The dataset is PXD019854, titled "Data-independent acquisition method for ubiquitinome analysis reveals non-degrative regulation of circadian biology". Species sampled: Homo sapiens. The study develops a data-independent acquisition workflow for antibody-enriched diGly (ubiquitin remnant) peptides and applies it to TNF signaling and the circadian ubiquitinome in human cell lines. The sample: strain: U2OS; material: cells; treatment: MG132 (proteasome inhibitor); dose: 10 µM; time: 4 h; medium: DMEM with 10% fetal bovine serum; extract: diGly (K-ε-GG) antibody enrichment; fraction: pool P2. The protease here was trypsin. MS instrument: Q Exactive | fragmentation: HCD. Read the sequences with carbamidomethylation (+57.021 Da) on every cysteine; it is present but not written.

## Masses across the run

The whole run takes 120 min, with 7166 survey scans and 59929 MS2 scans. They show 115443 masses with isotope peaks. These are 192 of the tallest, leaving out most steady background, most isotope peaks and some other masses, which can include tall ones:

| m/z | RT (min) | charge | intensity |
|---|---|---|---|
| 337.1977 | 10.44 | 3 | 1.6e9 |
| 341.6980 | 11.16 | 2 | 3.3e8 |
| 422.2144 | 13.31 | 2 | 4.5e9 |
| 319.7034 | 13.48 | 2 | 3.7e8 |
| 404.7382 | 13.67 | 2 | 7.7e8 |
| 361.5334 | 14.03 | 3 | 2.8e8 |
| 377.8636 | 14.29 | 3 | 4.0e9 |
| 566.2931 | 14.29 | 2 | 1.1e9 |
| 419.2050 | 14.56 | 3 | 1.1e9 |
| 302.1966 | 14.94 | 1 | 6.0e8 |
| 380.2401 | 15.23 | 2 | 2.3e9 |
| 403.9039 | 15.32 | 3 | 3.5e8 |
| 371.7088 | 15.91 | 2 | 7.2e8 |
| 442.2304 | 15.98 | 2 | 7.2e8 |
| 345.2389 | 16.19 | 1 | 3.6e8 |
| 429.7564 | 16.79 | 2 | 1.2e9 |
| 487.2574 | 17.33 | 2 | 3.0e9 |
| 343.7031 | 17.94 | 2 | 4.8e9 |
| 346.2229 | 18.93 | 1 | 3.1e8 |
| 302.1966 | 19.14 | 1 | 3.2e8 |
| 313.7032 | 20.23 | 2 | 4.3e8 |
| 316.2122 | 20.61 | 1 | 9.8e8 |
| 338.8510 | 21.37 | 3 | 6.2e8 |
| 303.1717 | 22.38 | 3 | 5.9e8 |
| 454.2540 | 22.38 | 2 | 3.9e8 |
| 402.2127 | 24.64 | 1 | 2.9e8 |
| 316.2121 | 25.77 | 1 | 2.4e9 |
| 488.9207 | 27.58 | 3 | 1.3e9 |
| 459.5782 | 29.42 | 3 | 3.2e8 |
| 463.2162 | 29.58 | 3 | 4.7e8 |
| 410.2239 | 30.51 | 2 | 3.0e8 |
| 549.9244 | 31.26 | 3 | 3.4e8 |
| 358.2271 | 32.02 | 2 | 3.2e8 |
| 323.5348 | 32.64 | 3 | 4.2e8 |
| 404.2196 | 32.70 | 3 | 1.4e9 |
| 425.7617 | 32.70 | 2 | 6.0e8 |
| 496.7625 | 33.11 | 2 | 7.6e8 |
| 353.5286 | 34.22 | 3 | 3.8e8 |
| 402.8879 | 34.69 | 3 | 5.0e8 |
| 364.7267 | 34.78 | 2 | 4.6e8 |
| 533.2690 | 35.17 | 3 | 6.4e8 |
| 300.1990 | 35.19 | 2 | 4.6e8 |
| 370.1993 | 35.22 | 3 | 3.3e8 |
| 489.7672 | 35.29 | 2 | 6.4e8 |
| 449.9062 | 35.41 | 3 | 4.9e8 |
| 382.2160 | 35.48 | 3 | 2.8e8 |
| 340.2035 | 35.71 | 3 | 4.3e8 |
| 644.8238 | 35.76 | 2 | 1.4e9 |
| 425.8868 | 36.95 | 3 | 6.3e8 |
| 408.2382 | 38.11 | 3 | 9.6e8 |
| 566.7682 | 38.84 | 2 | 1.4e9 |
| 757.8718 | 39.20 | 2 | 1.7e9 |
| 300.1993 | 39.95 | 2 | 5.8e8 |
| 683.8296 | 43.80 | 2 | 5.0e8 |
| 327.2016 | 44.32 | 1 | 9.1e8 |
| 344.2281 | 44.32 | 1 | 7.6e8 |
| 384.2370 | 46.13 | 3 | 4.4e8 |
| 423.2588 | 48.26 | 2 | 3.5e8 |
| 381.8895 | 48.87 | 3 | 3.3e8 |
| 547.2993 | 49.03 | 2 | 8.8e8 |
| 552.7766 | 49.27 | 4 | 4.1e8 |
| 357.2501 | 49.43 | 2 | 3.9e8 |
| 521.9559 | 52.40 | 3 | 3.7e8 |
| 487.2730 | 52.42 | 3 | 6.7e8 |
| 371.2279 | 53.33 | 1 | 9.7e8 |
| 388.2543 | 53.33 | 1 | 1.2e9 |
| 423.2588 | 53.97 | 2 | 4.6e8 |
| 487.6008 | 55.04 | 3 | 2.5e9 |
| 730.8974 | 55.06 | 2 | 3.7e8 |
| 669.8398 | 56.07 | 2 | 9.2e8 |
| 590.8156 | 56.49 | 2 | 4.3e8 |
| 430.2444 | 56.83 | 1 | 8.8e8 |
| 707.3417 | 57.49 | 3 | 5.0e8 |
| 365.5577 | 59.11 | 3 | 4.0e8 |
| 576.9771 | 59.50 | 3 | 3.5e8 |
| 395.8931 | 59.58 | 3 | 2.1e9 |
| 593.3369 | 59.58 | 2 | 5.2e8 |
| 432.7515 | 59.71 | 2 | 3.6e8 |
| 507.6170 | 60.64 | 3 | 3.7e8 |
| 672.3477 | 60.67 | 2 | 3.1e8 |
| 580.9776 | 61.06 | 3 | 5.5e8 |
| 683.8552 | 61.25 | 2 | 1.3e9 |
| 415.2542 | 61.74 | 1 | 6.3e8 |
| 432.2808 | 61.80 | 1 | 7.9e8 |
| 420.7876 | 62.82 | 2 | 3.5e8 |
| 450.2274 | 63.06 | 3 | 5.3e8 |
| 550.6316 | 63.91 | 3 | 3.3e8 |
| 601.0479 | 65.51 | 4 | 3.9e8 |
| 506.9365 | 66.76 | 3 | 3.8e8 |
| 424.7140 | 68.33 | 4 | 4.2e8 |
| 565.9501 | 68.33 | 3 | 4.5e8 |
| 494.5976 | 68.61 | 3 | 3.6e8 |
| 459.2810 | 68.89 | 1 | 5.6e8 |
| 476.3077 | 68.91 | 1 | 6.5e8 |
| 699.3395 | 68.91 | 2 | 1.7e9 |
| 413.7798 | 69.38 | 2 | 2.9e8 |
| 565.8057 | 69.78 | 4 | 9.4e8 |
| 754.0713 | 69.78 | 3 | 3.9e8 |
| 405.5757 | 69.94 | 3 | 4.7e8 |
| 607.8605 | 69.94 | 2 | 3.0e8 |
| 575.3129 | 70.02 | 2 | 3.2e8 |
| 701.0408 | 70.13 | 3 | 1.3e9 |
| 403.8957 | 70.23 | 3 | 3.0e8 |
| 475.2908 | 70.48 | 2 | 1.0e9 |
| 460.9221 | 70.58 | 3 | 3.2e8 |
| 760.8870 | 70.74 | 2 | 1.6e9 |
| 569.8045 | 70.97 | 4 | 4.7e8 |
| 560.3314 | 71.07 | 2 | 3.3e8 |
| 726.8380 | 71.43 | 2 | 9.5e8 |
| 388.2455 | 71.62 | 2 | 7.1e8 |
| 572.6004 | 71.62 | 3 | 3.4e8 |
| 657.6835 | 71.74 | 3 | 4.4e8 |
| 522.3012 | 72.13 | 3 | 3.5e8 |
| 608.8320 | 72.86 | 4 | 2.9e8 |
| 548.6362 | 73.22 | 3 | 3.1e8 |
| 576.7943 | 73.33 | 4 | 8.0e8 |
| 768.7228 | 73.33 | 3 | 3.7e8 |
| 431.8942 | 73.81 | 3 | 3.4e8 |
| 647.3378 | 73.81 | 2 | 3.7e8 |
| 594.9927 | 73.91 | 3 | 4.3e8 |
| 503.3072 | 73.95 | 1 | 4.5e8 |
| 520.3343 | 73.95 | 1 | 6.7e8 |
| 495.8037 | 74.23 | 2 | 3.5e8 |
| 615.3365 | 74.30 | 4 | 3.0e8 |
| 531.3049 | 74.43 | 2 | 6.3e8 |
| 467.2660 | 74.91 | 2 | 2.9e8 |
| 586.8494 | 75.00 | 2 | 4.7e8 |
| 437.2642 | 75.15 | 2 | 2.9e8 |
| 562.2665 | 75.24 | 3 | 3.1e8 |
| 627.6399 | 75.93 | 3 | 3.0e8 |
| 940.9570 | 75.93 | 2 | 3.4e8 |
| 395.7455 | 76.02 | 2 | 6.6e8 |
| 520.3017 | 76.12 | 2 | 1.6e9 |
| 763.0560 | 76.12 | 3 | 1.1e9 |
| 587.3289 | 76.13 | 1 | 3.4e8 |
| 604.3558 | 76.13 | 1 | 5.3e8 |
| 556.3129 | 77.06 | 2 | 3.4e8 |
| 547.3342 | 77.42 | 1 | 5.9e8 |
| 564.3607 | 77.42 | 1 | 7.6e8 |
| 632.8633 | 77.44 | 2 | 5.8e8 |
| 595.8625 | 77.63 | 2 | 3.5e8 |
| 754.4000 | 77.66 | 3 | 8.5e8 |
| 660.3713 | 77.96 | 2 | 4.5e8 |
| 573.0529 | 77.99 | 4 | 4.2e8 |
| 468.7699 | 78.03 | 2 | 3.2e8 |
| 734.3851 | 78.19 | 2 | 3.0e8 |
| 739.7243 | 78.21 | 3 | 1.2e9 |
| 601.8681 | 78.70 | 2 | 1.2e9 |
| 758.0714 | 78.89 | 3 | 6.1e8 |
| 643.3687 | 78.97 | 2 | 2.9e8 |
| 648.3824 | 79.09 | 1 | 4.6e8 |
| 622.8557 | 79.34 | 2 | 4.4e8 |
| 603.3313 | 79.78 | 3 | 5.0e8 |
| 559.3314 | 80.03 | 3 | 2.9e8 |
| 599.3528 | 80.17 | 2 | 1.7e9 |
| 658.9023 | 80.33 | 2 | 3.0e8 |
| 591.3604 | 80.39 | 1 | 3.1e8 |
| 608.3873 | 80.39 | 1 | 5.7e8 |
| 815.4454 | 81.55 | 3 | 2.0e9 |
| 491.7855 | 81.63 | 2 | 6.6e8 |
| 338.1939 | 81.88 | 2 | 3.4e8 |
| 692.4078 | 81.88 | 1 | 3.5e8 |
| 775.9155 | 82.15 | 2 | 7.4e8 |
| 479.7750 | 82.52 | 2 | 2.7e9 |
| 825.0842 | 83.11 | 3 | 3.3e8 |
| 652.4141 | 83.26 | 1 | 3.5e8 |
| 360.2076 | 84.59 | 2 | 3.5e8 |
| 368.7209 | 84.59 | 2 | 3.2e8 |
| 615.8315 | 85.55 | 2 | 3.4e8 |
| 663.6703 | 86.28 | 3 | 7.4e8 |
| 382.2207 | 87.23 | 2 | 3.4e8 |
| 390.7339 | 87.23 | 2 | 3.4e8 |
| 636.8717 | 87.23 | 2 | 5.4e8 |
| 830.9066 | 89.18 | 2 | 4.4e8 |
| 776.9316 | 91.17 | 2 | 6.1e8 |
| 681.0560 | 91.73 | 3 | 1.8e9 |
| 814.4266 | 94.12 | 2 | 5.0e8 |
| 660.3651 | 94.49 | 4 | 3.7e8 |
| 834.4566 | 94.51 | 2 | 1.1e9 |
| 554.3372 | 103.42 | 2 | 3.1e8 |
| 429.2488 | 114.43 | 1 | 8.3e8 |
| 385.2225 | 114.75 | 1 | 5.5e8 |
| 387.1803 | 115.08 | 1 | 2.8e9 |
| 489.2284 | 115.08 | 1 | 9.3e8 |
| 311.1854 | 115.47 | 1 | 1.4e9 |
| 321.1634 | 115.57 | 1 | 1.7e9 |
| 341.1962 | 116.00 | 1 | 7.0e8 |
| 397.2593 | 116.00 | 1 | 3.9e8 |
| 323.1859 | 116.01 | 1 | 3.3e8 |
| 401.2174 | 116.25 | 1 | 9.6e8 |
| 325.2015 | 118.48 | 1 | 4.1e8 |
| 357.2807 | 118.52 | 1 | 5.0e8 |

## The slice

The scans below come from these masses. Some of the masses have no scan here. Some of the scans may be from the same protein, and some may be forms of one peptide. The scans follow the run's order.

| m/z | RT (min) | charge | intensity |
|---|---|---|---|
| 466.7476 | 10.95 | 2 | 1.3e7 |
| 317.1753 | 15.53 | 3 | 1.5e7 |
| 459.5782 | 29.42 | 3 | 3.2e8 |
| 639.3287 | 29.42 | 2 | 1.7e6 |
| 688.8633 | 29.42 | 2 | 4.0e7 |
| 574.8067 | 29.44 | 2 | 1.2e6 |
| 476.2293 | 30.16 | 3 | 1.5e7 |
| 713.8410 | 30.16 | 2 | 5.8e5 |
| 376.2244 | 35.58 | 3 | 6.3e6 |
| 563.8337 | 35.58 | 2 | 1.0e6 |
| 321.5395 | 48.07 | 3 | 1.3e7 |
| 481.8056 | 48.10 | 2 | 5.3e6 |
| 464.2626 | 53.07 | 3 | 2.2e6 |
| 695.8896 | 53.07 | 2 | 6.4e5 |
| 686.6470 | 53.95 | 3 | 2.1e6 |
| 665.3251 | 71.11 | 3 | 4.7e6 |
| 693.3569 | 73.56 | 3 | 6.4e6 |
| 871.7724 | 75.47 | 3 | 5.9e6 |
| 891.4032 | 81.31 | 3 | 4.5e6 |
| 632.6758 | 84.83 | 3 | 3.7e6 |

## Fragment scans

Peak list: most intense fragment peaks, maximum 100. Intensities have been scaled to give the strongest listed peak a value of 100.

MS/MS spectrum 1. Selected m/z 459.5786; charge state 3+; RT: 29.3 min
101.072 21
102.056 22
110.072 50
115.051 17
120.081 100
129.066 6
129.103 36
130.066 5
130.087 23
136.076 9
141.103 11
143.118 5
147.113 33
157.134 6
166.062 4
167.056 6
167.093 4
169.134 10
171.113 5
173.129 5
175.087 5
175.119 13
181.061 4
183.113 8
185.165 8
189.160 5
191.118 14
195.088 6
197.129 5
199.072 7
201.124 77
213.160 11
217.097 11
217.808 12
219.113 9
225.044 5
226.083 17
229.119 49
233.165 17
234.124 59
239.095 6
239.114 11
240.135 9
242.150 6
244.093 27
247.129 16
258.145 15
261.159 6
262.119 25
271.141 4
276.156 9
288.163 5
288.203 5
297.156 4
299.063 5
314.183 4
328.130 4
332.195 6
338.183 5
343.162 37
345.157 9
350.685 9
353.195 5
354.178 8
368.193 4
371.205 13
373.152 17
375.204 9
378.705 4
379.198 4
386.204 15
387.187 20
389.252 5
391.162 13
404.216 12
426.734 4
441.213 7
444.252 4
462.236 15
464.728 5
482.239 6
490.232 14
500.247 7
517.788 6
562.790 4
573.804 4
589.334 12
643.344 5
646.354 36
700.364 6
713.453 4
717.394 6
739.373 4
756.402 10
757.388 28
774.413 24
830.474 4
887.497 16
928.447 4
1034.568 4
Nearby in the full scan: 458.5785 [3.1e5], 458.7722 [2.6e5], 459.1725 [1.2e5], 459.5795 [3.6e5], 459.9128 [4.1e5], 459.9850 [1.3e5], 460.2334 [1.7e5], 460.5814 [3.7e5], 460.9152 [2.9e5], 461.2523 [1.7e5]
Assignments: y1 +K = 147.113 | y2 +E = 276.156 | y3 +Q = 404.216 | y4 +K[GG] = 646.354 | y5 +Q = 774.413 | y6 +I = 887.497 | y6 2+ = 444.252 | y7 +F = 1034.568 | y7 2+ = 517.788 | b2 +VE = 229.119 | b3 +N = 343.162 | b4 +F = 490.232 | y1-H2O = 129.103 | y1-NH3 = 130.087 | y2-H2O = 258.145 | y3-H2O = 386.204 | y3-NH3 = 387.187 | y5-H2O = 756.402 | y5-NH3 = 757.388 | y5-H2O 2+ = 378.705 | y5-NH3 2+ = 379.198 | a2 = 201.124 | a4 = 462.236 | internal EN-H2O = 226.083 | internal FI-CO = 233.165 | internal NF-CO = 234.124 | internal IQ = 242.150 | internal EN = 244.093 | internal FI = 261.159 | internal NF = 262.119 | internal QK[GG] = 371.205 | internal ENF-H2O = 373.152 | internal NFI = 375.204 | internal ENF = 391.162 | internal K[GG]QE-H2O = 482.239 | internal K[GG]QE = 500.247 | imm. Q = 101.072 | imm. E = 102.056 | imm. F = 120.081
Peptide candidates: {"VENFIQK[GG]QEK": "very strong, 99%"}

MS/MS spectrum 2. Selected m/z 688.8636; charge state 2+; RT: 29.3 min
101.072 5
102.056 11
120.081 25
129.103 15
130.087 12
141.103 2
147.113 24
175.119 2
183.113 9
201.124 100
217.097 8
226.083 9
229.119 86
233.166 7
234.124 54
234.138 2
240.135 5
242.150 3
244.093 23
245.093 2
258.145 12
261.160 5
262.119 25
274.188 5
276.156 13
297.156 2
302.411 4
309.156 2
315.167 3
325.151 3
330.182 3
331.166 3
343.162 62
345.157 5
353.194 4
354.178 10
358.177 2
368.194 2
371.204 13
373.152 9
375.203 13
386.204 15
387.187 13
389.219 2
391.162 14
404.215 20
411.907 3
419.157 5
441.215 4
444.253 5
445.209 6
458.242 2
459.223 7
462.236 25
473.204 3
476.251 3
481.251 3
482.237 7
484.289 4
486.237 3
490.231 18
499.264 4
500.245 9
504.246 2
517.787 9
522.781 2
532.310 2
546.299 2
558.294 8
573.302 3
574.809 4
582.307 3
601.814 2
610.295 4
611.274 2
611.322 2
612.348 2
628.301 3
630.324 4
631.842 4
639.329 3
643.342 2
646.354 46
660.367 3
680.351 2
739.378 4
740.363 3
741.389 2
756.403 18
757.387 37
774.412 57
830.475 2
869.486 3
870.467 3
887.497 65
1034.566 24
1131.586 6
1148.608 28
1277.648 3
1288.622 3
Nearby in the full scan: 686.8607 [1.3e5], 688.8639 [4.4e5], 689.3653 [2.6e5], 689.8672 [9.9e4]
The same neutral mass as scan 1, in a different charge state and at about the same time. Recurring here: that scan's y2, y3, y4, y5, y6, y6 2+, y7 and y7 2+.
Assignments: y1 +K = 147.113 | y2 +E = 276.156 | y3 +Q = 404.215 | y4 +K[GG] = 646.354 | y5 +Q = 774.412 | y6 +I = 887.497 | y6 2+ = 444.253 | y7 +F = 1034.566 | y7 2+ = 517.787 | y8 +N = 1148.608 | y8 2+ = 574.809 | y9 +E = 1277.648 | y9 2+ = 639.329 | b2 +VE = 229.119 | b3 +N = 343.162 | b4 +F = 490.231 | y1-H2O = 129.103 | y1-NH3 = 130.087 | y2-H2O = 258.145 | y3-H2O = 386.204 | y3-NH3 = 387.187 | y5-H2O = 756.403 | y5-NH3 = 757.387 | y6-H2O = 869.486 | y6-NH3 = 870.467 | y8-NH3 = 1131.586 | y9-H2O 2+ = 630.324 | b3-H2O = 325.151 | b4-NH3 = 473.204 | a2 = 201.124 | a3 = 315.167 | a4 = 462.236 | parent-NH3 2+ = 680.351 | internal EN-H2O = 226.083 | internal FI-CO = 233.166 | internal NF-CO = 234.124 | internal IQ = 242.150 | internal EN = 244.093 | internal FI = 261.160 | internal NF = 262.119 | internal QK[GG] = 371.204 | internal ENF-H2O = 373.152 | internal NFI = 375.203 | internal FIQ = 389.219 | internal ENF = 391.162 | internal K[GG]QE-H2O = 482.237 | internal IQK[GG] = 484.289 | internal QK[GG]Q = 499.264 | internal K[GG]QE = 500.245 | internal ENFI = 504.246 | internal IQK[GG]Q = 612.348 | imm. Q = 101.072 | imm. E = 102.056 | imm. F = 120.081
Peptide candidates: {"VENFIQK[GG]QEK": "very strong, 99%"}

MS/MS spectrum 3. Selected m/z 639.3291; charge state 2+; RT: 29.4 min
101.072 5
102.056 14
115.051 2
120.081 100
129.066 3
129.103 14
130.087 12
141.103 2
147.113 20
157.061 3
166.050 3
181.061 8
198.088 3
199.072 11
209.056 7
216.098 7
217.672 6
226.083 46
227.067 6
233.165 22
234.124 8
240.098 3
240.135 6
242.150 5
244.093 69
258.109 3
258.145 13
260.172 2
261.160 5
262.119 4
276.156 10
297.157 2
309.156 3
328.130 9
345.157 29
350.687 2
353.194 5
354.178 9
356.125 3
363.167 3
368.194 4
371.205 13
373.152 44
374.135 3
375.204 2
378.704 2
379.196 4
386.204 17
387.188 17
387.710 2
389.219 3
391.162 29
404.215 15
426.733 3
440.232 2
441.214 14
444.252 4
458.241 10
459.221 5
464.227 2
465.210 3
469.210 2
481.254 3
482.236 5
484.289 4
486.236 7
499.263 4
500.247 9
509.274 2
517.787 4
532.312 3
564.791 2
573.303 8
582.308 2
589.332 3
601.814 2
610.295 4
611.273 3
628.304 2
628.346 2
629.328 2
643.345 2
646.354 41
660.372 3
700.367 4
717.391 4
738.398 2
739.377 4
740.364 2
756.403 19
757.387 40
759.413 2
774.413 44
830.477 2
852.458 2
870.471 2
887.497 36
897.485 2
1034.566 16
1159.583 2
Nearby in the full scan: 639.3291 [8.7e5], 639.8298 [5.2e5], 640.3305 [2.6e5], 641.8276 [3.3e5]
Compared with scan 2, the neutral mass is about 99.07 Da lighter. The two peak together, so the shorter may have broken off the longer in the ion source. Recurring here: that scan's y2, y3, y4, y5, y6, y6 2+, y7 and y7 2+. Moved by the same mass: that scan's b3 to 244.093 (b2 here), b4 to 391.162 (b3 here).
Assignments: y1 +K = 147.113 | y2 +E = 276.156 | y3 +Q = 404.215 | y4 +K[GG] = 646.354 | y5 +Q = 774.413 | y5 2+ = 387.710 | y6 +I = 887.497 | y6 2+ = 444.252 | y7 +F = 1034.566 | y7 2+ = 517.787 | b2 +EN = 244.093 | b3 +F = 391.162 | y1-H2O = 129.103 | y1-NH3 = 130.087 | y2-H2O = 258.145 | y3-H2O = 386.204 | y3-NH3 = 387.188 | y4-H2O = 628.346 | y4-NH3 = 629.328 | y5-H2O = 756.403 | y5-NH3 = 757.387 | y5-H2O 2+ = 378.704 | y5-NH3 2+ = 379.196 | y6-NH3 = 870.471 | y7-NH3 2+ = 509.274 | b2-H2O = 226.083 | b2-NH3 = 227.067 | b3-H2O = 373.152 | b3-NH3 = 374.135 | b4-H2O = 486.236 | a1 = 102.056 | a2 = 216.098 | a3 = 363.167 | internal FI-CO = 233.165 | internal NF-CO = 234.124 | internal QE-H2O = 240.098 | internal IQ = 242.150 | internal QE = 258.109 | internal FI = 261.160 | internal NF = 262.119 | internal QK[GG] = 371.205 | internal NFI = 375.204 | internal FIQ = 389.219 | internal K[GG]QE-H2O = 482.236 | internal IQK[GG] = 484.289 | internal QK[GG]Q = 499.263 | internal K[GG]QE = 500.247 | internal QK[GG]QE = 628.304 | imm. Q = 101.072 | imm. F = 120.081
Peptide candidates: {"ENFIQK[GG]QEK": "very strong, 99%"}

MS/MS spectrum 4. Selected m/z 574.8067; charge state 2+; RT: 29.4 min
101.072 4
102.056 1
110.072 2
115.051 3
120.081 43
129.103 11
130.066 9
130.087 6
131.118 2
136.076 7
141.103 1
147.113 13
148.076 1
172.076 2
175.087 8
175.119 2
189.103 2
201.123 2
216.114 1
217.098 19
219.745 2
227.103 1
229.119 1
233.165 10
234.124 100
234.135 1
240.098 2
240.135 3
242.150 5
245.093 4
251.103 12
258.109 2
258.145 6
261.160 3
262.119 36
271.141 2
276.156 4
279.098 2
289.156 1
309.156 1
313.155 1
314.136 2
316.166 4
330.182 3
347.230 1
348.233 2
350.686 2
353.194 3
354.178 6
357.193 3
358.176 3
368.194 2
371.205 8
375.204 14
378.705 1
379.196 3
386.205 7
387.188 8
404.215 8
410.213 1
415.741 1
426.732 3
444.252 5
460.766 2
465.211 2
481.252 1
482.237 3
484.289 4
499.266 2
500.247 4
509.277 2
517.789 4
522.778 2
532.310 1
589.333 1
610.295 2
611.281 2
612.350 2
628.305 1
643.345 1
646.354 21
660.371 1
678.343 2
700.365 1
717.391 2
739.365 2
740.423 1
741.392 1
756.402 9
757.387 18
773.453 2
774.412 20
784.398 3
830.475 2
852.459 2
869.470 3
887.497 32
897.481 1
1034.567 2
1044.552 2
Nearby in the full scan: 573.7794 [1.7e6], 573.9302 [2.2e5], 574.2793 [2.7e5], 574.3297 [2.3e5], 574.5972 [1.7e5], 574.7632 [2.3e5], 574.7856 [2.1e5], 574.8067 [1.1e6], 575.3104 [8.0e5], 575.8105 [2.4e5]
Against scan 3, this peptide measures about 129.04 Da lighter. The two peak together, so the shorter may have broken off the longer in the ion source. Recurring here: that scan's y2, y3, y4, y5, y6, y6 2+, y7 and y7 2+. Moved by the same mass: that scan's b3 to 262.119 (b2 here).
Assignments: y1 +K = 147.113 | y2 +E = 276.156 | y3 +Q = 404.215 | y4 +K[GG] = 646.354 | y5 +Q = 774.412 | y6 +I = 887.497 | y6 2+ = 444.252 | y7 +F = 1034.567 | y7 2+ = 517.789 | b2 +NF = 262.119 | b3 +I = 375.204 | y1-H2O = 129.103 | y1-NH3 = 130.087 | y2-H2O = 258.145 | y3-H2O = 386.205 | y3-NH3 = 387.188 | y5-H2O = 756.402 | y5-NH3 = 757.387 | y5-H2O 2+ = 378.705 | y5-NH3 2+ = 379.196 | y7-NH3 2+ = 509.277 | b2-NH3 = 245.093 | b3-H2O = 357.193 | b3-NH3 = 358.176 | a2 = 234.124 | internal FI-CO = 233.165 | internal QE-H2O = 240.098 | internal IQ = 242.150 | internal QE = 258.109 | internal FI = 261.160 | internal QK[GG] = 371.205 | internal K[GG]QE-H2O = 482.237 | internal IQK[GG] = 484.289 | internal QK[GG]Q = 499.266 | internal K[GG]QE = 500.247 | internal IQK[GG]Q = 612.350 | internal QK[GG]QE = 628.305 | imm. Q = 101.072 | imm. E = 102.056 | imm. F = 120.081
Peptide candidates: {"NFIQK[GG]QEK": "very strong, 99%"}

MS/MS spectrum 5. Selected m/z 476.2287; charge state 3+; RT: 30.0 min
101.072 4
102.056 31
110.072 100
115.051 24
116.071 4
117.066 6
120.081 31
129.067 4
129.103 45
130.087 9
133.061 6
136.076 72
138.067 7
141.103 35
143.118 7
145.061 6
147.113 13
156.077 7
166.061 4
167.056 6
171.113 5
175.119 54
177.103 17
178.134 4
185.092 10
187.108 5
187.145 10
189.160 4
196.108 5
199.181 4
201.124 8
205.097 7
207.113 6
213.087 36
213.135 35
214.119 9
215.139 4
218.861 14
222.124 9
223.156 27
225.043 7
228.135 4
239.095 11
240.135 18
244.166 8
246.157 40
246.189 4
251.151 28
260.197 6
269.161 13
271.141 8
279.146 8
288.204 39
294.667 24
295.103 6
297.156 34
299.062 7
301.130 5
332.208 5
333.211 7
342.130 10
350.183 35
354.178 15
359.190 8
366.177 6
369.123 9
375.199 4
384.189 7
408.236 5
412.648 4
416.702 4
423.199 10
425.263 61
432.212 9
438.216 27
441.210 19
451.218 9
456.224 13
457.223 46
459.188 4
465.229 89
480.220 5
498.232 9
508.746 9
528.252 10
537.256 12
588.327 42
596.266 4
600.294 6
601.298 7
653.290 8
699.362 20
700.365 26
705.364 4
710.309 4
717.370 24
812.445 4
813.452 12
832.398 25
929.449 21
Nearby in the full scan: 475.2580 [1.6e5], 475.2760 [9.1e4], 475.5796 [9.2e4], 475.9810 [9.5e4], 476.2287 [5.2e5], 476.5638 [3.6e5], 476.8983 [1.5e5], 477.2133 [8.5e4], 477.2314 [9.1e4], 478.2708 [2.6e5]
Assignments: y1 +R = 175.119 | y2 +L = 288.204 | y3 +H = 425.263 | y3 2+ = 213.135 | y4 +Y = 588.327 | y4 2+ = 294.667 | y5 +E = 717.370 | y5 2+ = 359.190 | y6 +D = 832.398 | y6 2+ = 416.702 | y7 +P = 929.449 | y7 2+ = 465.229 | y8 2+ +S = 508.746 | y9 2+ +G = 537.256 | b2 +[Gln->pyro-Glu]-QK[GG] = 354.178 | b4 +GS = 498.232 | b6 +PD = 710.309 | y3-NH3 = 408.236 | y5-H2O = 699.362 | y5-H2O 2+ = 350.183 | y7-H2O 2+ = 456.224 | y9-H2O 2+ = 528.252 | b4-H2O = 480.220 | internal GS-CO = 117.066 | internal GS = 145.061 | internal SP = 185.092 | internal PD = 213.087 | internal HL-CO = 223.156 | internal HL = 251.151 | internal YH = 301.130 | internal PDE = 342.130 | imm. Q = 101.072 | imm. E = 102.056 | imm. H = 110.072 | imm. Y = 136.076
Peptide candidates: {"[Gln->pyro-Glu]-QK[GG]GSPDEYHLR": "very strong, 99%"}

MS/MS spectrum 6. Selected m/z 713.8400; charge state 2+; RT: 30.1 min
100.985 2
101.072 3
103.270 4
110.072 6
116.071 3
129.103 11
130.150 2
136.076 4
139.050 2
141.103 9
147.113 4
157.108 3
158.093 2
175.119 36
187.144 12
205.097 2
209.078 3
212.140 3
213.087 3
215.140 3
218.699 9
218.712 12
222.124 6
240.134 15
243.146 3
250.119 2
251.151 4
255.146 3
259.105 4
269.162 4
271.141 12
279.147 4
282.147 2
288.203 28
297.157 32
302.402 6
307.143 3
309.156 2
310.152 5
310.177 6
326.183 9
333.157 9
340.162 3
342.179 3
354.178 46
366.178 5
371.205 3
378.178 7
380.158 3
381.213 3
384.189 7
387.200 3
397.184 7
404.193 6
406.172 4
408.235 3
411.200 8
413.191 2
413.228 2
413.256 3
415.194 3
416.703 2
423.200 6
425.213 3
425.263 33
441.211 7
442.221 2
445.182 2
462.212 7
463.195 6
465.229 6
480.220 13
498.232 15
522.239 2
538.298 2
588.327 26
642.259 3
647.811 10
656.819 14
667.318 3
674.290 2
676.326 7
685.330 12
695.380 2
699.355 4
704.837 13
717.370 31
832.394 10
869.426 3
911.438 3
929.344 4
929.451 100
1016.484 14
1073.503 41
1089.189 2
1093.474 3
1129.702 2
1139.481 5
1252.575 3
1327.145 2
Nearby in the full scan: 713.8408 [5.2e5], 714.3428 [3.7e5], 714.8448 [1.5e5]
Same neutral mass as scan 5, at another charge and at about the same time. Recurring here: that scan's y2, y3, y4, y5, y6, y6 2+, y7 and y7 2+.
Assignments: y1 +R = 175.119 | y2 +L = 288.203 | y3 +H = 425.263 | y4 +Y = 588.327 | y5 +E = 717.370 | y6 +D = 832.394 | y6 2+ = 416.703 | y7 +P = 929.451 | y7 2+ = 465.229 | y8 +S = 1016.484 | y9 +G = 1073.503 | b2 +[Gln->pyro-Glu]-QK[GG] = 354.178 | b3 +G = 411.200 | b4 +S = 498.232 | b9 = 1139.481 | y1-H2O = 157.108 | y1-NH3 = 158.093 | y3-NH3 = 408.235 | y5-H2O = 699.355 | y7-H2O = 911.438 | b4-H2O = 480.220 | a2 = 326.183 | parent-H2O 2+ = 704.837 | internal PD = 213.087 | internal HL = 251.151 | internal K[GG]GS = 387.200 | imm. Q = 101.072 | imm. H = 110.072 | imm. Y = 136.076
Peptide candidates: {"[Gln->pyro-Glu]-QK[GG]GSPDEYHLR": "very strong, 99%"}

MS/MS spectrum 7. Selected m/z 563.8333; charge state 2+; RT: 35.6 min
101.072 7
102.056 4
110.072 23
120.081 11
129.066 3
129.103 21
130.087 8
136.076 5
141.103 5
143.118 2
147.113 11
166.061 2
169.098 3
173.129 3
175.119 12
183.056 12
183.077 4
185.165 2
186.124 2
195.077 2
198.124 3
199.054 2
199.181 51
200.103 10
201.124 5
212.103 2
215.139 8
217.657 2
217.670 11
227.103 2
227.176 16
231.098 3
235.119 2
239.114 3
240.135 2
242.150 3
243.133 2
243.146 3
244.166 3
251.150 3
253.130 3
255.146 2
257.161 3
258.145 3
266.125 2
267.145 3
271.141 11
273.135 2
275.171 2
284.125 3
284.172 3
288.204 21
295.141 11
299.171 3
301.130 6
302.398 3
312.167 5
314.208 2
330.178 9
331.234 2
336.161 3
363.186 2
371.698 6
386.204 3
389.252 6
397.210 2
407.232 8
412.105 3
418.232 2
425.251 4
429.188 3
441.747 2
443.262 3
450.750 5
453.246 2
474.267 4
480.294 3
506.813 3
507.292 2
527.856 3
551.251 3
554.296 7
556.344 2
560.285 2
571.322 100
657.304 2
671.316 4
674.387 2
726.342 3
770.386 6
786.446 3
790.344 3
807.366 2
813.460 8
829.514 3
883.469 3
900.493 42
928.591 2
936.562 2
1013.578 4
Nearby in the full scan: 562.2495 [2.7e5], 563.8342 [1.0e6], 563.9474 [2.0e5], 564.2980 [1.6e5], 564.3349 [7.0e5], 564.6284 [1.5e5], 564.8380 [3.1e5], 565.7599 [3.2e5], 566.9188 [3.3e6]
Assignments: y1 +R = 175.119 | y2 +L = 288.204 | y4 +GE = 474.267 | y5 +P = 571.322 | y6 +K[GG] = 813.460 | y6 2+ = 407.232 | y7 +S = 900.493 | y7 2+ = 450.750 | y8 +L = 1013.578 | y8 2+ = 507.292 | b2 +LL = 227.176 | b3 +S = 314.208 | b4 +K[GG] = 556.344 | y5-NH3 = 554.296 | y7-NH3 = 883.469 | y7-H2O 2+ = 441.747 | a2 = 199.181 | internal LS-CO = 173.129 | internal LS = 201.124 | internal PGE = 284.125 | internal SK[GG]-H2O = 312.167 | internal SK[GG] = 330.178 | internal PGEL = 397.210 | internal LSK[GG]-H2O = 425.251 | internal LSK[GG] = 443.262 | imm. E = 102.056
Peptide candidates: {"LLSK[GG]PGELR": "very strong, 99%"}
Looks chimeric with: LEYHQVIQQM[Oxidation]EQK (3+), giving y1 = 147.113 | b2 = 243.133 | y2 = 275.171 | y4 = 551.251 | b5 = 671.316 | b6 = 770.386 | y6 = 807.366

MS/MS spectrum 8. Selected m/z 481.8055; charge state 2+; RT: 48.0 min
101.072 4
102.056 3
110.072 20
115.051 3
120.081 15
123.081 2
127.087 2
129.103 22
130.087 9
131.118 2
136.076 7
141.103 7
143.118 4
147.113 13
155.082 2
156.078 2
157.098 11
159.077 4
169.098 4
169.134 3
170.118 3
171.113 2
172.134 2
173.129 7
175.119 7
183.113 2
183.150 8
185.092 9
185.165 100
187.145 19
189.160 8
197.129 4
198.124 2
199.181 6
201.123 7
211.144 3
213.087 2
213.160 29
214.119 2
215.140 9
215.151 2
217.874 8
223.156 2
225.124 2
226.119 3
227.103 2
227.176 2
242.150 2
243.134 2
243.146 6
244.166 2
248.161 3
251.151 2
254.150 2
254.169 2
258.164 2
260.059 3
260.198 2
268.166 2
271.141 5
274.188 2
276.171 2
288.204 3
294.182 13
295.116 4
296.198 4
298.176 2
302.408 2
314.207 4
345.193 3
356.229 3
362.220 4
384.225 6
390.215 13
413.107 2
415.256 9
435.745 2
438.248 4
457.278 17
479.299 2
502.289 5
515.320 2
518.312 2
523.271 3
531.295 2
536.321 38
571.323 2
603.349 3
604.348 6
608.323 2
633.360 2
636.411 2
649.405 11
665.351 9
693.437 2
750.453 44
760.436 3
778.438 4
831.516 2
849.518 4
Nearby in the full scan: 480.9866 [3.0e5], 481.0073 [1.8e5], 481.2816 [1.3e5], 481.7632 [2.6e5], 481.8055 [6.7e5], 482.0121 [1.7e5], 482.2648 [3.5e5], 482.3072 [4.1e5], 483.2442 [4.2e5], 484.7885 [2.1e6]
Assignments: y1 +K = 147.113 | y2 +F = 294.182 | y3 +K[GG] = 536.321 | y4 +I = 649.405 | y5 +T = 750.453 | y6 +V = 849.518 | b2 +LV = 213.160 | b3 +T = 314.207 | y1-H2O = 129.103 | y1-NH3 = 130.087 | y2-H2O = 276.171 | y3-H2O = 518.312 | y6-H2O = 831.516 | b3-H2O = 296.198 | a2 = 185.165 | internal VT-CO = 173.129 | internal VT-H2O = 183.113 | internal TI-CO = 187.145 | internal TI-H2O = 197.129 | internal VT = 201.123 | internal TI = 215.140 | internal IK[GG] = 356.229 | internal K[GG]F-CO = 362.220 | internal K[GG]F = 390.215 | internal TIK[GG] = 457.278 | internal TIK[GG]F = 604.348 | imm. F = 120.081
Peptide candidates: {"LVTIK[GG]FK": "very strong, 99%"}

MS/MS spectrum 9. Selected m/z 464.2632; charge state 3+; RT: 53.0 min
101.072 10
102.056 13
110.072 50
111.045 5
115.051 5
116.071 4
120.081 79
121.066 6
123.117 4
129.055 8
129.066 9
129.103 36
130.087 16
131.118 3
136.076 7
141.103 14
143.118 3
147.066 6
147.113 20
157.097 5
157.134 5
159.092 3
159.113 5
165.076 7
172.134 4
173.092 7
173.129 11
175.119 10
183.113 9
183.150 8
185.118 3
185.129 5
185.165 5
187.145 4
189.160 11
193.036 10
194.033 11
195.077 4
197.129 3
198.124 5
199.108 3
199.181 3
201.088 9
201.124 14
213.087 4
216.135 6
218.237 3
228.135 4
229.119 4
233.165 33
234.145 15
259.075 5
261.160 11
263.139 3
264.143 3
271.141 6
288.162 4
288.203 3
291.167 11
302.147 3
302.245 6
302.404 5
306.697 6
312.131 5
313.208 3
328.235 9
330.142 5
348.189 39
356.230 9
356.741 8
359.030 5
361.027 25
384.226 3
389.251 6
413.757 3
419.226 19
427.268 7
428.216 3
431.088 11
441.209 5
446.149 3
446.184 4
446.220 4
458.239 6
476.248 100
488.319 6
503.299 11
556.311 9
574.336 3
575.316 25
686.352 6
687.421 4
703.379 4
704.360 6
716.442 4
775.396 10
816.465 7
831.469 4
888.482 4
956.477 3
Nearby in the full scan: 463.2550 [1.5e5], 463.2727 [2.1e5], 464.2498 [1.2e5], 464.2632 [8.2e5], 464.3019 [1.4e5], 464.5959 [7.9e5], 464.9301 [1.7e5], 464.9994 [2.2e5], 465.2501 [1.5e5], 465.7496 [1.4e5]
Assignments: y1 +K = 147.113 | y2 +S = 234.145 | y3 +G = 291.167 | y4 +G = 348.189 | y5 +A = 419.226 | y6 +G = 476.248 | y7 +V = 575.316 | y7 2+ = 288.162 | y8 +E = 704.360 | y9 +A = 775.396 | y10 +I = 888.482 | b2 +FL = 261.160 | b3 +K[GG] = 503.299 | b5 +IA = 687.421 | b6 +E = 816.465 | y1-H2O = 129.103 | y1-NH3 = 130.087 | y2-H2O = 216.135 | y6-H2O = 458.239 | y8-H2O = 686.352 | a2 = 233.165 | internal GA-CO = 101.072 | internal GG = 115.051 | internal GA = 129.066 | internal VG = 157.097 | internal IA-CO = 157.134 | internal AE-CO = 173.092 | internal IA = 185.129 | internal AE = 201.088 | internal EV-CO = 201.124 | internal VGA = 228.135 | internal EV = 229.119 | internal LK[GG]-CO = 328.235 | internal LK[GG] = 356.230 | internal K[GG]IA = 427.268 | internal K[GG]IAE = 556.311 | imm. E = 102.056 | imm. F = 120.081
Peptide candidates: {"FLK[GG]IAEVGAGGSK": "very strong, 99%"}

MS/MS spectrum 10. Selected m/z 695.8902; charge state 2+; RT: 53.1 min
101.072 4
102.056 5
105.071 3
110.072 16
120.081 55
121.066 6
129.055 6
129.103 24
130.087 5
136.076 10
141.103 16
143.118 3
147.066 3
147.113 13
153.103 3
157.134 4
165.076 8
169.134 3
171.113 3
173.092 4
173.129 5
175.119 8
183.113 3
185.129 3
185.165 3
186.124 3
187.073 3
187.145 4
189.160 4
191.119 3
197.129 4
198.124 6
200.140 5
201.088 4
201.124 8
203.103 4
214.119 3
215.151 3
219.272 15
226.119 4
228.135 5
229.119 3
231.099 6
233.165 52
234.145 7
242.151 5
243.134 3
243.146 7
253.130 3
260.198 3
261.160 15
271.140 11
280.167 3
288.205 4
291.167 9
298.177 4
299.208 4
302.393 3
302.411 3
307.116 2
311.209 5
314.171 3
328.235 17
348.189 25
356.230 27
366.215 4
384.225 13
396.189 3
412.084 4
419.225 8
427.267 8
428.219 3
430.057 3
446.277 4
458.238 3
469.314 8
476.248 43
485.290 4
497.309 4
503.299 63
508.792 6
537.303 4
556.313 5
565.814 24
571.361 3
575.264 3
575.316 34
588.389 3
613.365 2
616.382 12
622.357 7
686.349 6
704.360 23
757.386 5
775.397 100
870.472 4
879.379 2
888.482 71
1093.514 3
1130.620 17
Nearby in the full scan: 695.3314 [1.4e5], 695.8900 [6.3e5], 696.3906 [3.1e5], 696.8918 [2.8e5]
Same neutral mass as scan 9, at another charge and at about the same time. Shared peaks include scan 9's y3, y4, y5, y6, y7, y8, y9 and y10.
Assignments: y1 +K = 147.113 | y2 +S = 234.145 | y3 +G = 291.167 | y4 +G = 348.189 | y5 +A = 419.225 | y6 +G = 476.248 | y7 +V = 575.316 | y8 +E = 704.360 | y9 +A = 775.397 | y10 +I = 888.482 | y11 +K[GG] = 1130.620 | y11 2+ = 565.814 | y12 2+ +L = 622.357 | b2 +FL = 261.160 | b3 +K[GG] = 503.299 | b4 +I = 616.382 | y1-H2O = 129.103 | y1-NH3 = 130.087 | y6-H2O = 458.238 | y8-H2O = 686.349 | y9-H2O = 757.386 | y10-H2O = 870.472 | b3-H2O = 485.290 | a2 = 233.165 | a4 = 588.389 | internal IA-CO = 157.134 | internal AE-CO = 173.092 | internal IA = 185.129 | internal AE = 201.088 | internal EV-CO = 201.124 | internal VGA = 228.135 | internal EV = 229.119 | internal IAE = 314.171 | internal LK[GG]-CO = 328.235 | internal LK[GG] = 356.230 | internal K[GG]IA = 427.267 | internal LK[GG]I = 469.314 | internal K[GG]IAE = 556.313 | imm. E = 102.056 | imm. F = 120.081
Peptide candidates: {"FLK[GG]IAEVGAGGSK": "very strong, 99%"}

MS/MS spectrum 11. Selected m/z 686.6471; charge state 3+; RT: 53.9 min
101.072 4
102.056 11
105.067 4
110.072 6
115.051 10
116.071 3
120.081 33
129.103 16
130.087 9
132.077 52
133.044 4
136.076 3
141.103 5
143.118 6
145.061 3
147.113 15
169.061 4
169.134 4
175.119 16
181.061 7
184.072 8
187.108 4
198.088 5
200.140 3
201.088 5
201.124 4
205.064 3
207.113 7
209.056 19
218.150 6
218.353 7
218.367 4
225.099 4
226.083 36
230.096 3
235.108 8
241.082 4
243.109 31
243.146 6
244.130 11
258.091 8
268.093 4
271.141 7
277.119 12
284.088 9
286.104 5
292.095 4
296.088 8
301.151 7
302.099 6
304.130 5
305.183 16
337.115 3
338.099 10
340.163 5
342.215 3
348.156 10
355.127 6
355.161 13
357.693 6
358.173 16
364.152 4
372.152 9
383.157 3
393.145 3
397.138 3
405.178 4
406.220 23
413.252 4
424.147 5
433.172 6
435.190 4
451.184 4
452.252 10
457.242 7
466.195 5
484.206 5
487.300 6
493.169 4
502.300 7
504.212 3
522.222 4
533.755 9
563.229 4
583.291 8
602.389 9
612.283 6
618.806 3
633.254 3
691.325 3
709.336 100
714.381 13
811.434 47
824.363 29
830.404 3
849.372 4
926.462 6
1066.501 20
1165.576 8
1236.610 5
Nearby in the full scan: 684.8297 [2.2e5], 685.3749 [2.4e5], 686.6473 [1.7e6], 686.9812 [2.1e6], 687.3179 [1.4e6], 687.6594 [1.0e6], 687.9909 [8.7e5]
Assignments: y1 +K = 147.113 | y2 +A = 218.150 | y3 +S = 305.183 | y4 +F = 452.252 | y5 +C = 612.283 | y6 +P = 709.336 | y7 +D = 824.363 | y8 +K[GG] = 1066.501 | y8 2+ = 533.755 | y9 +V = 1165.576 | y9 2+ = 583.291 | y10 +A = 1236.610 | y10 2+ = 618.806 | b2 +NQ = 243.109 | b3 +E = 372.152 | y1-H2O = 129.103 | y1-NH3 = 130.087 | y2-H2O = 200.140 | y2-NH3 = 201.124 | y6-H2O = 691.325 | b2-H2O = 225.099 | b2-NH3 = 226.083 | b3-NH3 = 355.127 | internal FEA = 348.156 | internal SFE = 364.152 | internal AVK[GG] = 413.252 | internal SFEA = 435.190 | internal ESSF = 451.184 | internal VK[GG]D = 457.242 | internal PCFSA = 563.229 | imm. Q = 101.072 | imm. E = 102.056 | imm. F = 120.081 | imm. C(cam) = 133.044
Peptide candidates: {"NQESSFEAVK[GG]DPCFSAK": "very strong, 99%"}

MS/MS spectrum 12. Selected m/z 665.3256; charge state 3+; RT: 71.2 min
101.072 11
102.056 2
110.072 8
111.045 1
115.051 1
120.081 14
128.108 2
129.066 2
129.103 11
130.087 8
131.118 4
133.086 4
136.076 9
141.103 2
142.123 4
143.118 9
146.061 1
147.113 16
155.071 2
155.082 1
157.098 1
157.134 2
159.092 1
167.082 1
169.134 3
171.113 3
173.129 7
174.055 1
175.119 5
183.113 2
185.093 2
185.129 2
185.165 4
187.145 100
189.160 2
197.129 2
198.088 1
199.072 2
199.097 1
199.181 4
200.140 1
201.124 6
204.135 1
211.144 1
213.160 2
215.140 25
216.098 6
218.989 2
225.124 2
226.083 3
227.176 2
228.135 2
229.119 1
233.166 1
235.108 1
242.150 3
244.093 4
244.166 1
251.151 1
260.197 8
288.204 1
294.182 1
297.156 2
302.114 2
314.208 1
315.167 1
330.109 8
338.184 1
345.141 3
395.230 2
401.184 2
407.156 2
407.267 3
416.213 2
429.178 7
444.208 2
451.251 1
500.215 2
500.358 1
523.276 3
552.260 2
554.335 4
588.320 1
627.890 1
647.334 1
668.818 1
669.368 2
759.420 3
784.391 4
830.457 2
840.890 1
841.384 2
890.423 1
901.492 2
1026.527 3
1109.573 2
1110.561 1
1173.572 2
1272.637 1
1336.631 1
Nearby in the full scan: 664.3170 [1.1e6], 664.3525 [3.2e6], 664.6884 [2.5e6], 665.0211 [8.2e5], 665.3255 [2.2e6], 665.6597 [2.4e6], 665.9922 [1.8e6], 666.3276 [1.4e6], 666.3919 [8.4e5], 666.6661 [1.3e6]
Assignments: y1 +K = 147.113 | y2 +I = 260.197 | y3 +F = 407.267 | y3 2+ = 204.135 | y4 +F = 554.335 | y5 +D = 669.368 | y6 +D = 784.391 | y7 +K[GG] = 1026.527 | y8 +M[Oxidation] = 1173.572 | y9 +Y = 1336.631 | y9 2+ = 668.818 | y12 2+ +TNE = 840.890 | y13 2+ +V = 890.423 | b2 +TI = 215.140 | b3 +V = 314.208 | y1-H2O = 129.103 | y1-NH3 = 130.087 | y8-CH4SO = 1109.573 | y9-CH4SO = 1272.637 | b2-H2O = 197.129 | a2 = 187.145 | internal VT-CO = 173.129 | internal VT-H2O = 183.113 | internal IV-CO = 185.165 | internal TN-H2O = 198.088 | internal VT = 201.124 | internal IV = 213.160 | internal TN = 216.098 | internal NE-H2O = 226.083 | internal NE = 244.093 | internal VTN-H2O = 297.156 | internal VTN = 315.167 | internal TNE = 345.141 | internal NEY = 407.156 | internal VTNE = 444.208 | imm. E = 102.056 | imm. F = 120.081 | imm. Y = 136.076 | y12 2+ isotope = 841.384
Peptide candidates: {"TIVTNEYM[Oxidation]K[GG]DDFFIK": "very strong, 99%"}

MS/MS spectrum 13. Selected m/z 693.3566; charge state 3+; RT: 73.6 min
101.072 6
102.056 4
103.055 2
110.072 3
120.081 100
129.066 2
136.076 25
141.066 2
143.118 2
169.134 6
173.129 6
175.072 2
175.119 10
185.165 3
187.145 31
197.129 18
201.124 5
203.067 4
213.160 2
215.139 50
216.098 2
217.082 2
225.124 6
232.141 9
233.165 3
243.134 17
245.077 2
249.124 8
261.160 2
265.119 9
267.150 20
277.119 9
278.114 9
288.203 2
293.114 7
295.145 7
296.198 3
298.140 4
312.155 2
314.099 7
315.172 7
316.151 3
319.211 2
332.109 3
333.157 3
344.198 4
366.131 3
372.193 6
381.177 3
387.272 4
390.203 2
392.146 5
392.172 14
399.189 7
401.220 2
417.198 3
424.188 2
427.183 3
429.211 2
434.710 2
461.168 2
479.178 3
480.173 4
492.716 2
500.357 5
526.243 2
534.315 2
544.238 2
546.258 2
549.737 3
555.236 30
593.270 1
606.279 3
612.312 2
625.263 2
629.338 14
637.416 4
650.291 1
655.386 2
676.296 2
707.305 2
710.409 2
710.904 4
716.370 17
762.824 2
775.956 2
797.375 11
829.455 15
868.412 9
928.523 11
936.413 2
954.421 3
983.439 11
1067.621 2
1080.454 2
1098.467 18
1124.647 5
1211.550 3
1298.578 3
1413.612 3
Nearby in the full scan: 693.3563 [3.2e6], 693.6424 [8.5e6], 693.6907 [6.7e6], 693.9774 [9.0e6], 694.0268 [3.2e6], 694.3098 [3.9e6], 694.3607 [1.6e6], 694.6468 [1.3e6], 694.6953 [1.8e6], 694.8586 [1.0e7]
Assignments: y1 +R = 175.119 | y4 +PK[GG]D = 629.338 | y4 2+ = 315.172 | y5 +S = 716.370 | y6 +L = 829.455 | y7 +V = 928.523 | y9 +PV = 1124.647 | b2 +YE = 293.114 | b5 +QGF = 625.263 | b8 +ITD = 954.421 | y4-NH3 = 612.312 | b4-NH3 = 461.168 | b8-H2O = 936.413 | a2 = 265.119 | internal PVV = 296.198 | internal DPV = 312.155 | internal QGF = 333.157 | imm. Q = 101.072 | imm. E = 102.056 | imm. F = 120.081 | imm. Y = 136.076
Peptide candidates: {"YEQGFITDPVVLSPK[GG]DR": "very strong, 99%"}

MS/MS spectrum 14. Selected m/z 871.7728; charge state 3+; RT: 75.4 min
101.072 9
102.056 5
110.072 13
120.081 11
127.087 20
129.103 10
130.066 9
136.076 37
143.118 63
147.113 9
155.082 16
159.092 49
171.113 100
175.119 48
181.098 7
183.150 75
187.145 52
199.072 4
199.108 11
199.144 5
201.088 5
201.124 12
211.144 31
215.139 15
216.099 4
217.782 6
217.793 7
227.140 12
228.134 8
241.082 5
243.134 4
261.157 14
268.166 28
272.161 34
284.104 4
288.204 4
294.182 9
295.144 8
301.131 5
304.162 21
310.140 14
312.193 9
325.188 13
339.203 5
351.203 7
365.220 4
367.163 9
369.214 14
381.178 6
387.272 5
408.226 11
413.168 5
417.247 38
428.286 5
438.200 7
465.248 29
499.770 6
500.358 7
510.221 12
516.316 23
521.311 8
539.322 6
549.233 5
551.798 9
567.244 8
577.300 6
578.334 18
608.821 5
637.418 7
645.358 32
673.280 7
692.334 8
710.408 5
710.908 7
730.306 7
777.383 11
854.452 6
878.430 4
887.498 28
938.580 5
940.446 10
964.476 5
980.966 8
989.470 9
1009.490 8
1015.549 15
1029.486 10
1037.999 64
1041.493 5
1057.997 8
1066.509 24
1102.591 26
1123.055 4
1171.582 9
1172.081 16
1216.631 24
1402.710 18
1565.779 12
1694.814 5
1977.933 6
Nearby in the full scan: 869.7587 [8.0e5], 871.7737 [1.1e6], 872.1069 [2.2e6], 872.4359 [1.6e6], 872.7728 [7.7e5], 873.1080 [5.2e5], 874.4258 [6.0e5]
Assignments: y1 +R = 175.119 | y2 +E = 304.162 | y3 +L = 417.247 | y4 +V = 516.316 | y5 +E = 645.358 | y6 +K[GG] = 887.498 | y7 +Q = 1015.549 | y8 +S = 1102.591 | y8 2+ = 551.798 | y9 +N = 1216.631 | y9 2+ = 608.821 | y10 +W = 1402.710 | y11 +Y = 1565.779 | y12 +E = 1694.814 | y15 +PDA = 1977.933 | y15 2+ = 989.470 | y16 2+ +P = 1037.999 | y17 2+ +G = 1066.509 | y18 2+ +L = 1123.055 | y19 2+ +P = 1171.582 | b2 +AV = 171.113 | b3 +T = 272.161 | b4 +P = 369.214 | b6 +LG = 539.322 | y7-NH3 2+ = 499.770 | y15-NH3 2+ = 980.966 | y16-NH3 2+ = 1029.486 | y17-NH3 2+ = 1057.997 | b4-H2O = 351.203 | b6-H2O = 521.311 | a2 = 143.118 | internal GP-CO = 127.087 | internal GP = 155.082 | internal TP-H2O = 181.098 | internal PL-CO = 183.150 | internal TP = 199.108 | internal AE = 201.088 | internal VT = 201.124 | internal PL = 211.144 | internal LE-CO = 215.139 | internal SQ = 216.099 | internal LE = 243.134 | internal PLG = 268.166 | internal TPL-H2O = 294.182 | internal WN = 301.131 | internal PPD = 310.140 | internal TPL = 312.193 | internal PLGP = 365.220 | internal GPPD = 367.163 | internal PPDA = 381.178 | internal PDAE = 413.168 | internal PPDAE = 510.221 | internal PLGPPD = 577.300 | internal PPDAEY = 673.280 | imm. Q = 101.072 | imm. E = 102.056 | imm. Y = 136.076 | imm. W = 159.092 | y19 2+ isotope = 1172.081
Peptide candidates: {"AVTPLGPPDAEYWNSQK[GG]EVLER": "very strong, 99%"}

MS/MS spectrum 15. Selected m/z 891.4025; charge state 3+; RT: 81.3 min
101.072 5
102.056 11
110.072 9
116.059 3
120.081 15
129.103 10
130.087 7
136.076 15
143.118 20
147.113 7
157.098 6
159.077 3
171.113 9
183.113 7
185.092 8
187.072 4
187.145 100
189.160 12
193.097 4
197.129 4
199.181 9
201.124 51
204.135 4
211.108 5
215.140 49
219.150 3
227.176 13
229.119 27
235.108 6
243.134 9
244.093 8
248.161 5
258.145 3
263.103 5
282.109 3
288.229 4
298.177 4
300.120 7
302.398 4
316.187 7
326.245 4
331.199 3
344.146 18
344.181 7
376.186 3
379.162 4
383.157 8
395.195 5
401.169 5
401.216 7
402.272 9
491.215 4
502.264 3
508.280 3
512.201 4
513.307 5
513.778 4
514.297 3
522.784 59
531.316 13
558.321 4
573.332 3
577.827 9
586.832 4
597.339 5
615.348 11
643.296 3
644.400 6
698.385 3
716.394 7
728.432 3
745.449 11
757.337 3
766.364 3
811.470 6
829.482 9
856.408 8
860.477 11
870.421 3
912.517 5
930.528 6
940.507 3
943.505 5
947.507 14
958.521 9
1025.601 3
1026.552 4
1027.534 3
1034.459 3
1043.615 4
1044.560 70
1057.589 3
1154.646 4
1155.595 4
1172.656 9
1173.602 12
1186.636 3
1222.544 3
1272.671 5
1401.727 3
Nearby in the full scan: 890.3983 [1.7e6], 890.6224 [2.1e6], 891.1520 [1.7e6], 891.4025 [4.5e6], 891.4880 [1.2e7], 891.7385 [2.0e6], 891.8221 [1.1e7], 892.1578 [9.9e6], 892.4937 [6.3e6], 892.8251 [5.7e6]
Assignments: y1 +K = 147.113 | y2 +T = 248.161 | y3 +M[Oxidation] = 395.195 | y4 +I = 508.280 | y6 +EE = 766.364 | y15 2+ = 1034.459 | b2 +DI = 229.119 | b3 +D = 344.146 | b4 +F = 491.215 | y1-H2O = 129.103 | y1-NH3 = 130.087 | y3-CH4SO = 331.199 | b2-H2O = 211.108 | a2 = 201.124 | imm. E = 102.056 | imm. H = 110.072 | imm. F = 120.081
Peptide candidates: {"DIDFLK[GG]EEEHDCFLEEIM[Oxidation]TK picked at isotope +1": "strong, 90%"}

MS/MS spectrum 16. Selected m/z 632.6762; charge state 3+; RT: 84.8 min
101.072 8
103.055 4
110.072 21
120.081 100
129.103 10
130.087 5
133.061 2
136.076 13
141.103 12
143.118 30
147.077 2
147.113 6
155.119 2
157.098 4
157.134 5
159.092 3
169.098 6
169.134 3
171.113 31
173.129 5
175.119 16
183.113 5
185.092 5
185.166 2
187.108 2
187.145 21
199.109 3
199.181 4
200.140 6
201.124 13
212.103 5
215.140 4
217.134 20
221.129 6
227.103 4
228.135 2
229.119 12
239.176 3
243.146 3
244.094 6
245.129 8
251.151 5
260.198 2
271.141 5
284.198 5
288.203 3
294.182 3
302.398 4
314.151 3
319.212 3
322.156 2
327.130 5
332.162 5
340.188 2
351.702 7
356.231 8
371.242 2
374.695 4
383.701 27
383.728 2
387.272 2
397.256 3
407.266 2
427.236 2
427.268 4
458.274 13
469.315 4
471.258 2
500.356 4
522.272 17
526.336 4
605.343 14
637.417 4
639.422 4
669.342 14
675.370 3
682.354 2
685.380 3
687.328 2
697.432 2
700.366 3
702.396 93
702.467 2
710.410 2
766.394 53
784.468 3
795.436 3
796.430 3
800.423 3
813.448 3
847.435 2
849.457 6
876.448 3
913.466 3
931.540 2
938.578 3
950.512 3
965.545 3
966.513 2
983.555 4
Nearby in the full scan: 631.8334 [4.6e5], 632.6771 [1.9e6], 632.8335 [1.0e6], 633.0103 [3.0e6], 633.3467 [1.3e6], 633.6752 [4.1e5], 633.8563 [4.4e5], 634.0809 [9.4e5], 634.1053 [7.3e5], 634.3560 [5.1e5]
Assignments: y1 +R = 175.119 | y2 +M[Oxidation] = 322.156 | y4 +SL = 522.272 | y5 +F = 669.342 | y6 +P = 766.394 | y6 2+ = 383.701 | y7 +F = 913.466 | b2 +VA = 171.113 | b3 +L = 284.198 | b4 +K[GG] = 526.336 | b5 +L = 639.422 | b8 +DQT = 983.555 | y3-CH4SO = 371.242 | y4-CH4SO = 458.274 | y6-CH4SO = 702.396 | y6-CH4SO 2+ = 351.702 | y6-H2O 2+ = 374.695 | y8-CH4SO = 950.512 | b8-H2O = 965.545 | b10-H2O 2+ = 605.343 | a2 = 143.118 | internal SL-CO = 173.129 | internal SL-H2O = 183.113 | internal SL = 201.124 | internal FP-CO = 217.134 | internal LD = 229.119 | internal DQ = 244.094 | internal FP = 245.129 | internal PFS-H2O = 314.151 | internal PFS = 332.162 | internal LK[GG] = 356.231 | internal ALK[GG] = 427.268 | internal LK[GG]L = 469.315 | internal K[GG]LD = 471.258 | imm. Q = 101.072 | imm. F = 120.081
Peptide candidates: {"VALK[GG]LDQTFPFSLM[Oxidation]R": "very strong, 99%"}

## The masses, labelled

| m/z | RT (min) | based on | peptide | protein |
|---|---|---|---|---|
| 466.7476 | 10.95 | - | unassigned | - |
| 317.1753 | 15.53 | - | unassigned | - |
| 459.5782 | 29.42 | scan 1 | VENFIQK[GG]QEK | PITPNB |
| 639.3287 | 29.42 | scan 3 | ENFIQK[GG]QEK | PITPNB |
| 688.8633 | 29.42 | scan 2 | VENFIQK[GG]QEK | PITPNB |
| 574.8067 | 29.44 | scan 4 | NFIQK[GG]QEK | PITPNB |
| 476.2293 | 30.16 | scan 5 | [Gln->pyro-Glu]-QK[GG]GSPDEYHLR | RNF168 |
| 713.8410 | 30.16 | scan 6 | [Gln->pyro-Glu]-QK[GG]GSPDEYHLR | RNF168 |
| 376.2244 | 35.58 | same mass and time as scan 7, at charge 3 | LLSK[GG]PGELR | RNF168 |
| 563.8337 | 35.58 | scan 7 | LLSK[GG]PGELR | RNF168 |
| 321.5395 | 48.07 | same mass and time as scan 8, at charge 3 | LVTIK[GG]FK | PITPNB |
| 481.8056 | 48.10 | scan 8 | LVTIK[GG]FK | PITPNB |
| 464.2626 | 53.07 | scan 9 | FLK[GG]IAEVGAGGSK | PURB |
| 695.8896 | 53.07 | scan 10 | FLK[GG]IAEVGAGGSK | PURB |
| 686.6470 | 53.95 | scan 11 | NQESSFEAVK[GG]DPCFSAK | RNF168 |
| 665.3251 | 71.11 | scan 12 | TIVTNEYM[Oxidation]K[GG]DDFFIK | PITPNB |
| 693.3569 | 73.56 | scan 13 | YEQGFITDPVVLSPK[GG]DR | IMPDH2 |
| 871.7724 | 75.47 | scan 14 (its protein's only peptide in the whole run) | AVTPLGPPDAEYWNSQK[GG]EVLER | HLA-DQB1 (rests on one peptide) |
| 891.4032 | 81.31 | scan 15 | DIDFLK[GG]EEEHDCFLEEIM[Oxidation]TK picked at isotope +1 | IMPDH2 |
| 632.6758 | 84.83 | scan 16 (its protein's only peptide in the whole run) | VALK[GG]LDQTFPFSLM[Oxidation]R | RHBDD2 (rests on one peptide) |

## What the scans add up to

- Scans 1, 2, 3, 4, 8 and 12: 5 peptides of Phosphatidylinositol transfer protein beta isoform (PITPNB, P48739). These scans cover residues 96-110, 195-201 and 209-218 of its 271 residues.
- Scans 5, 6, 7 and 11: 3 peptides of E3 ubiquitin-protein ligase RNF168 (RNF168, Q8IYW5). These scans cover residues 109-117, 390-406 and 467-477 of its 571 residues.
- Scans 13 and 15: 2 peptides of Inosine-5'-monophosphate dehydrogenase 2 (IMPDH2, P12268). These scans cover residues 110-126 and 162-181 of its 514 residues.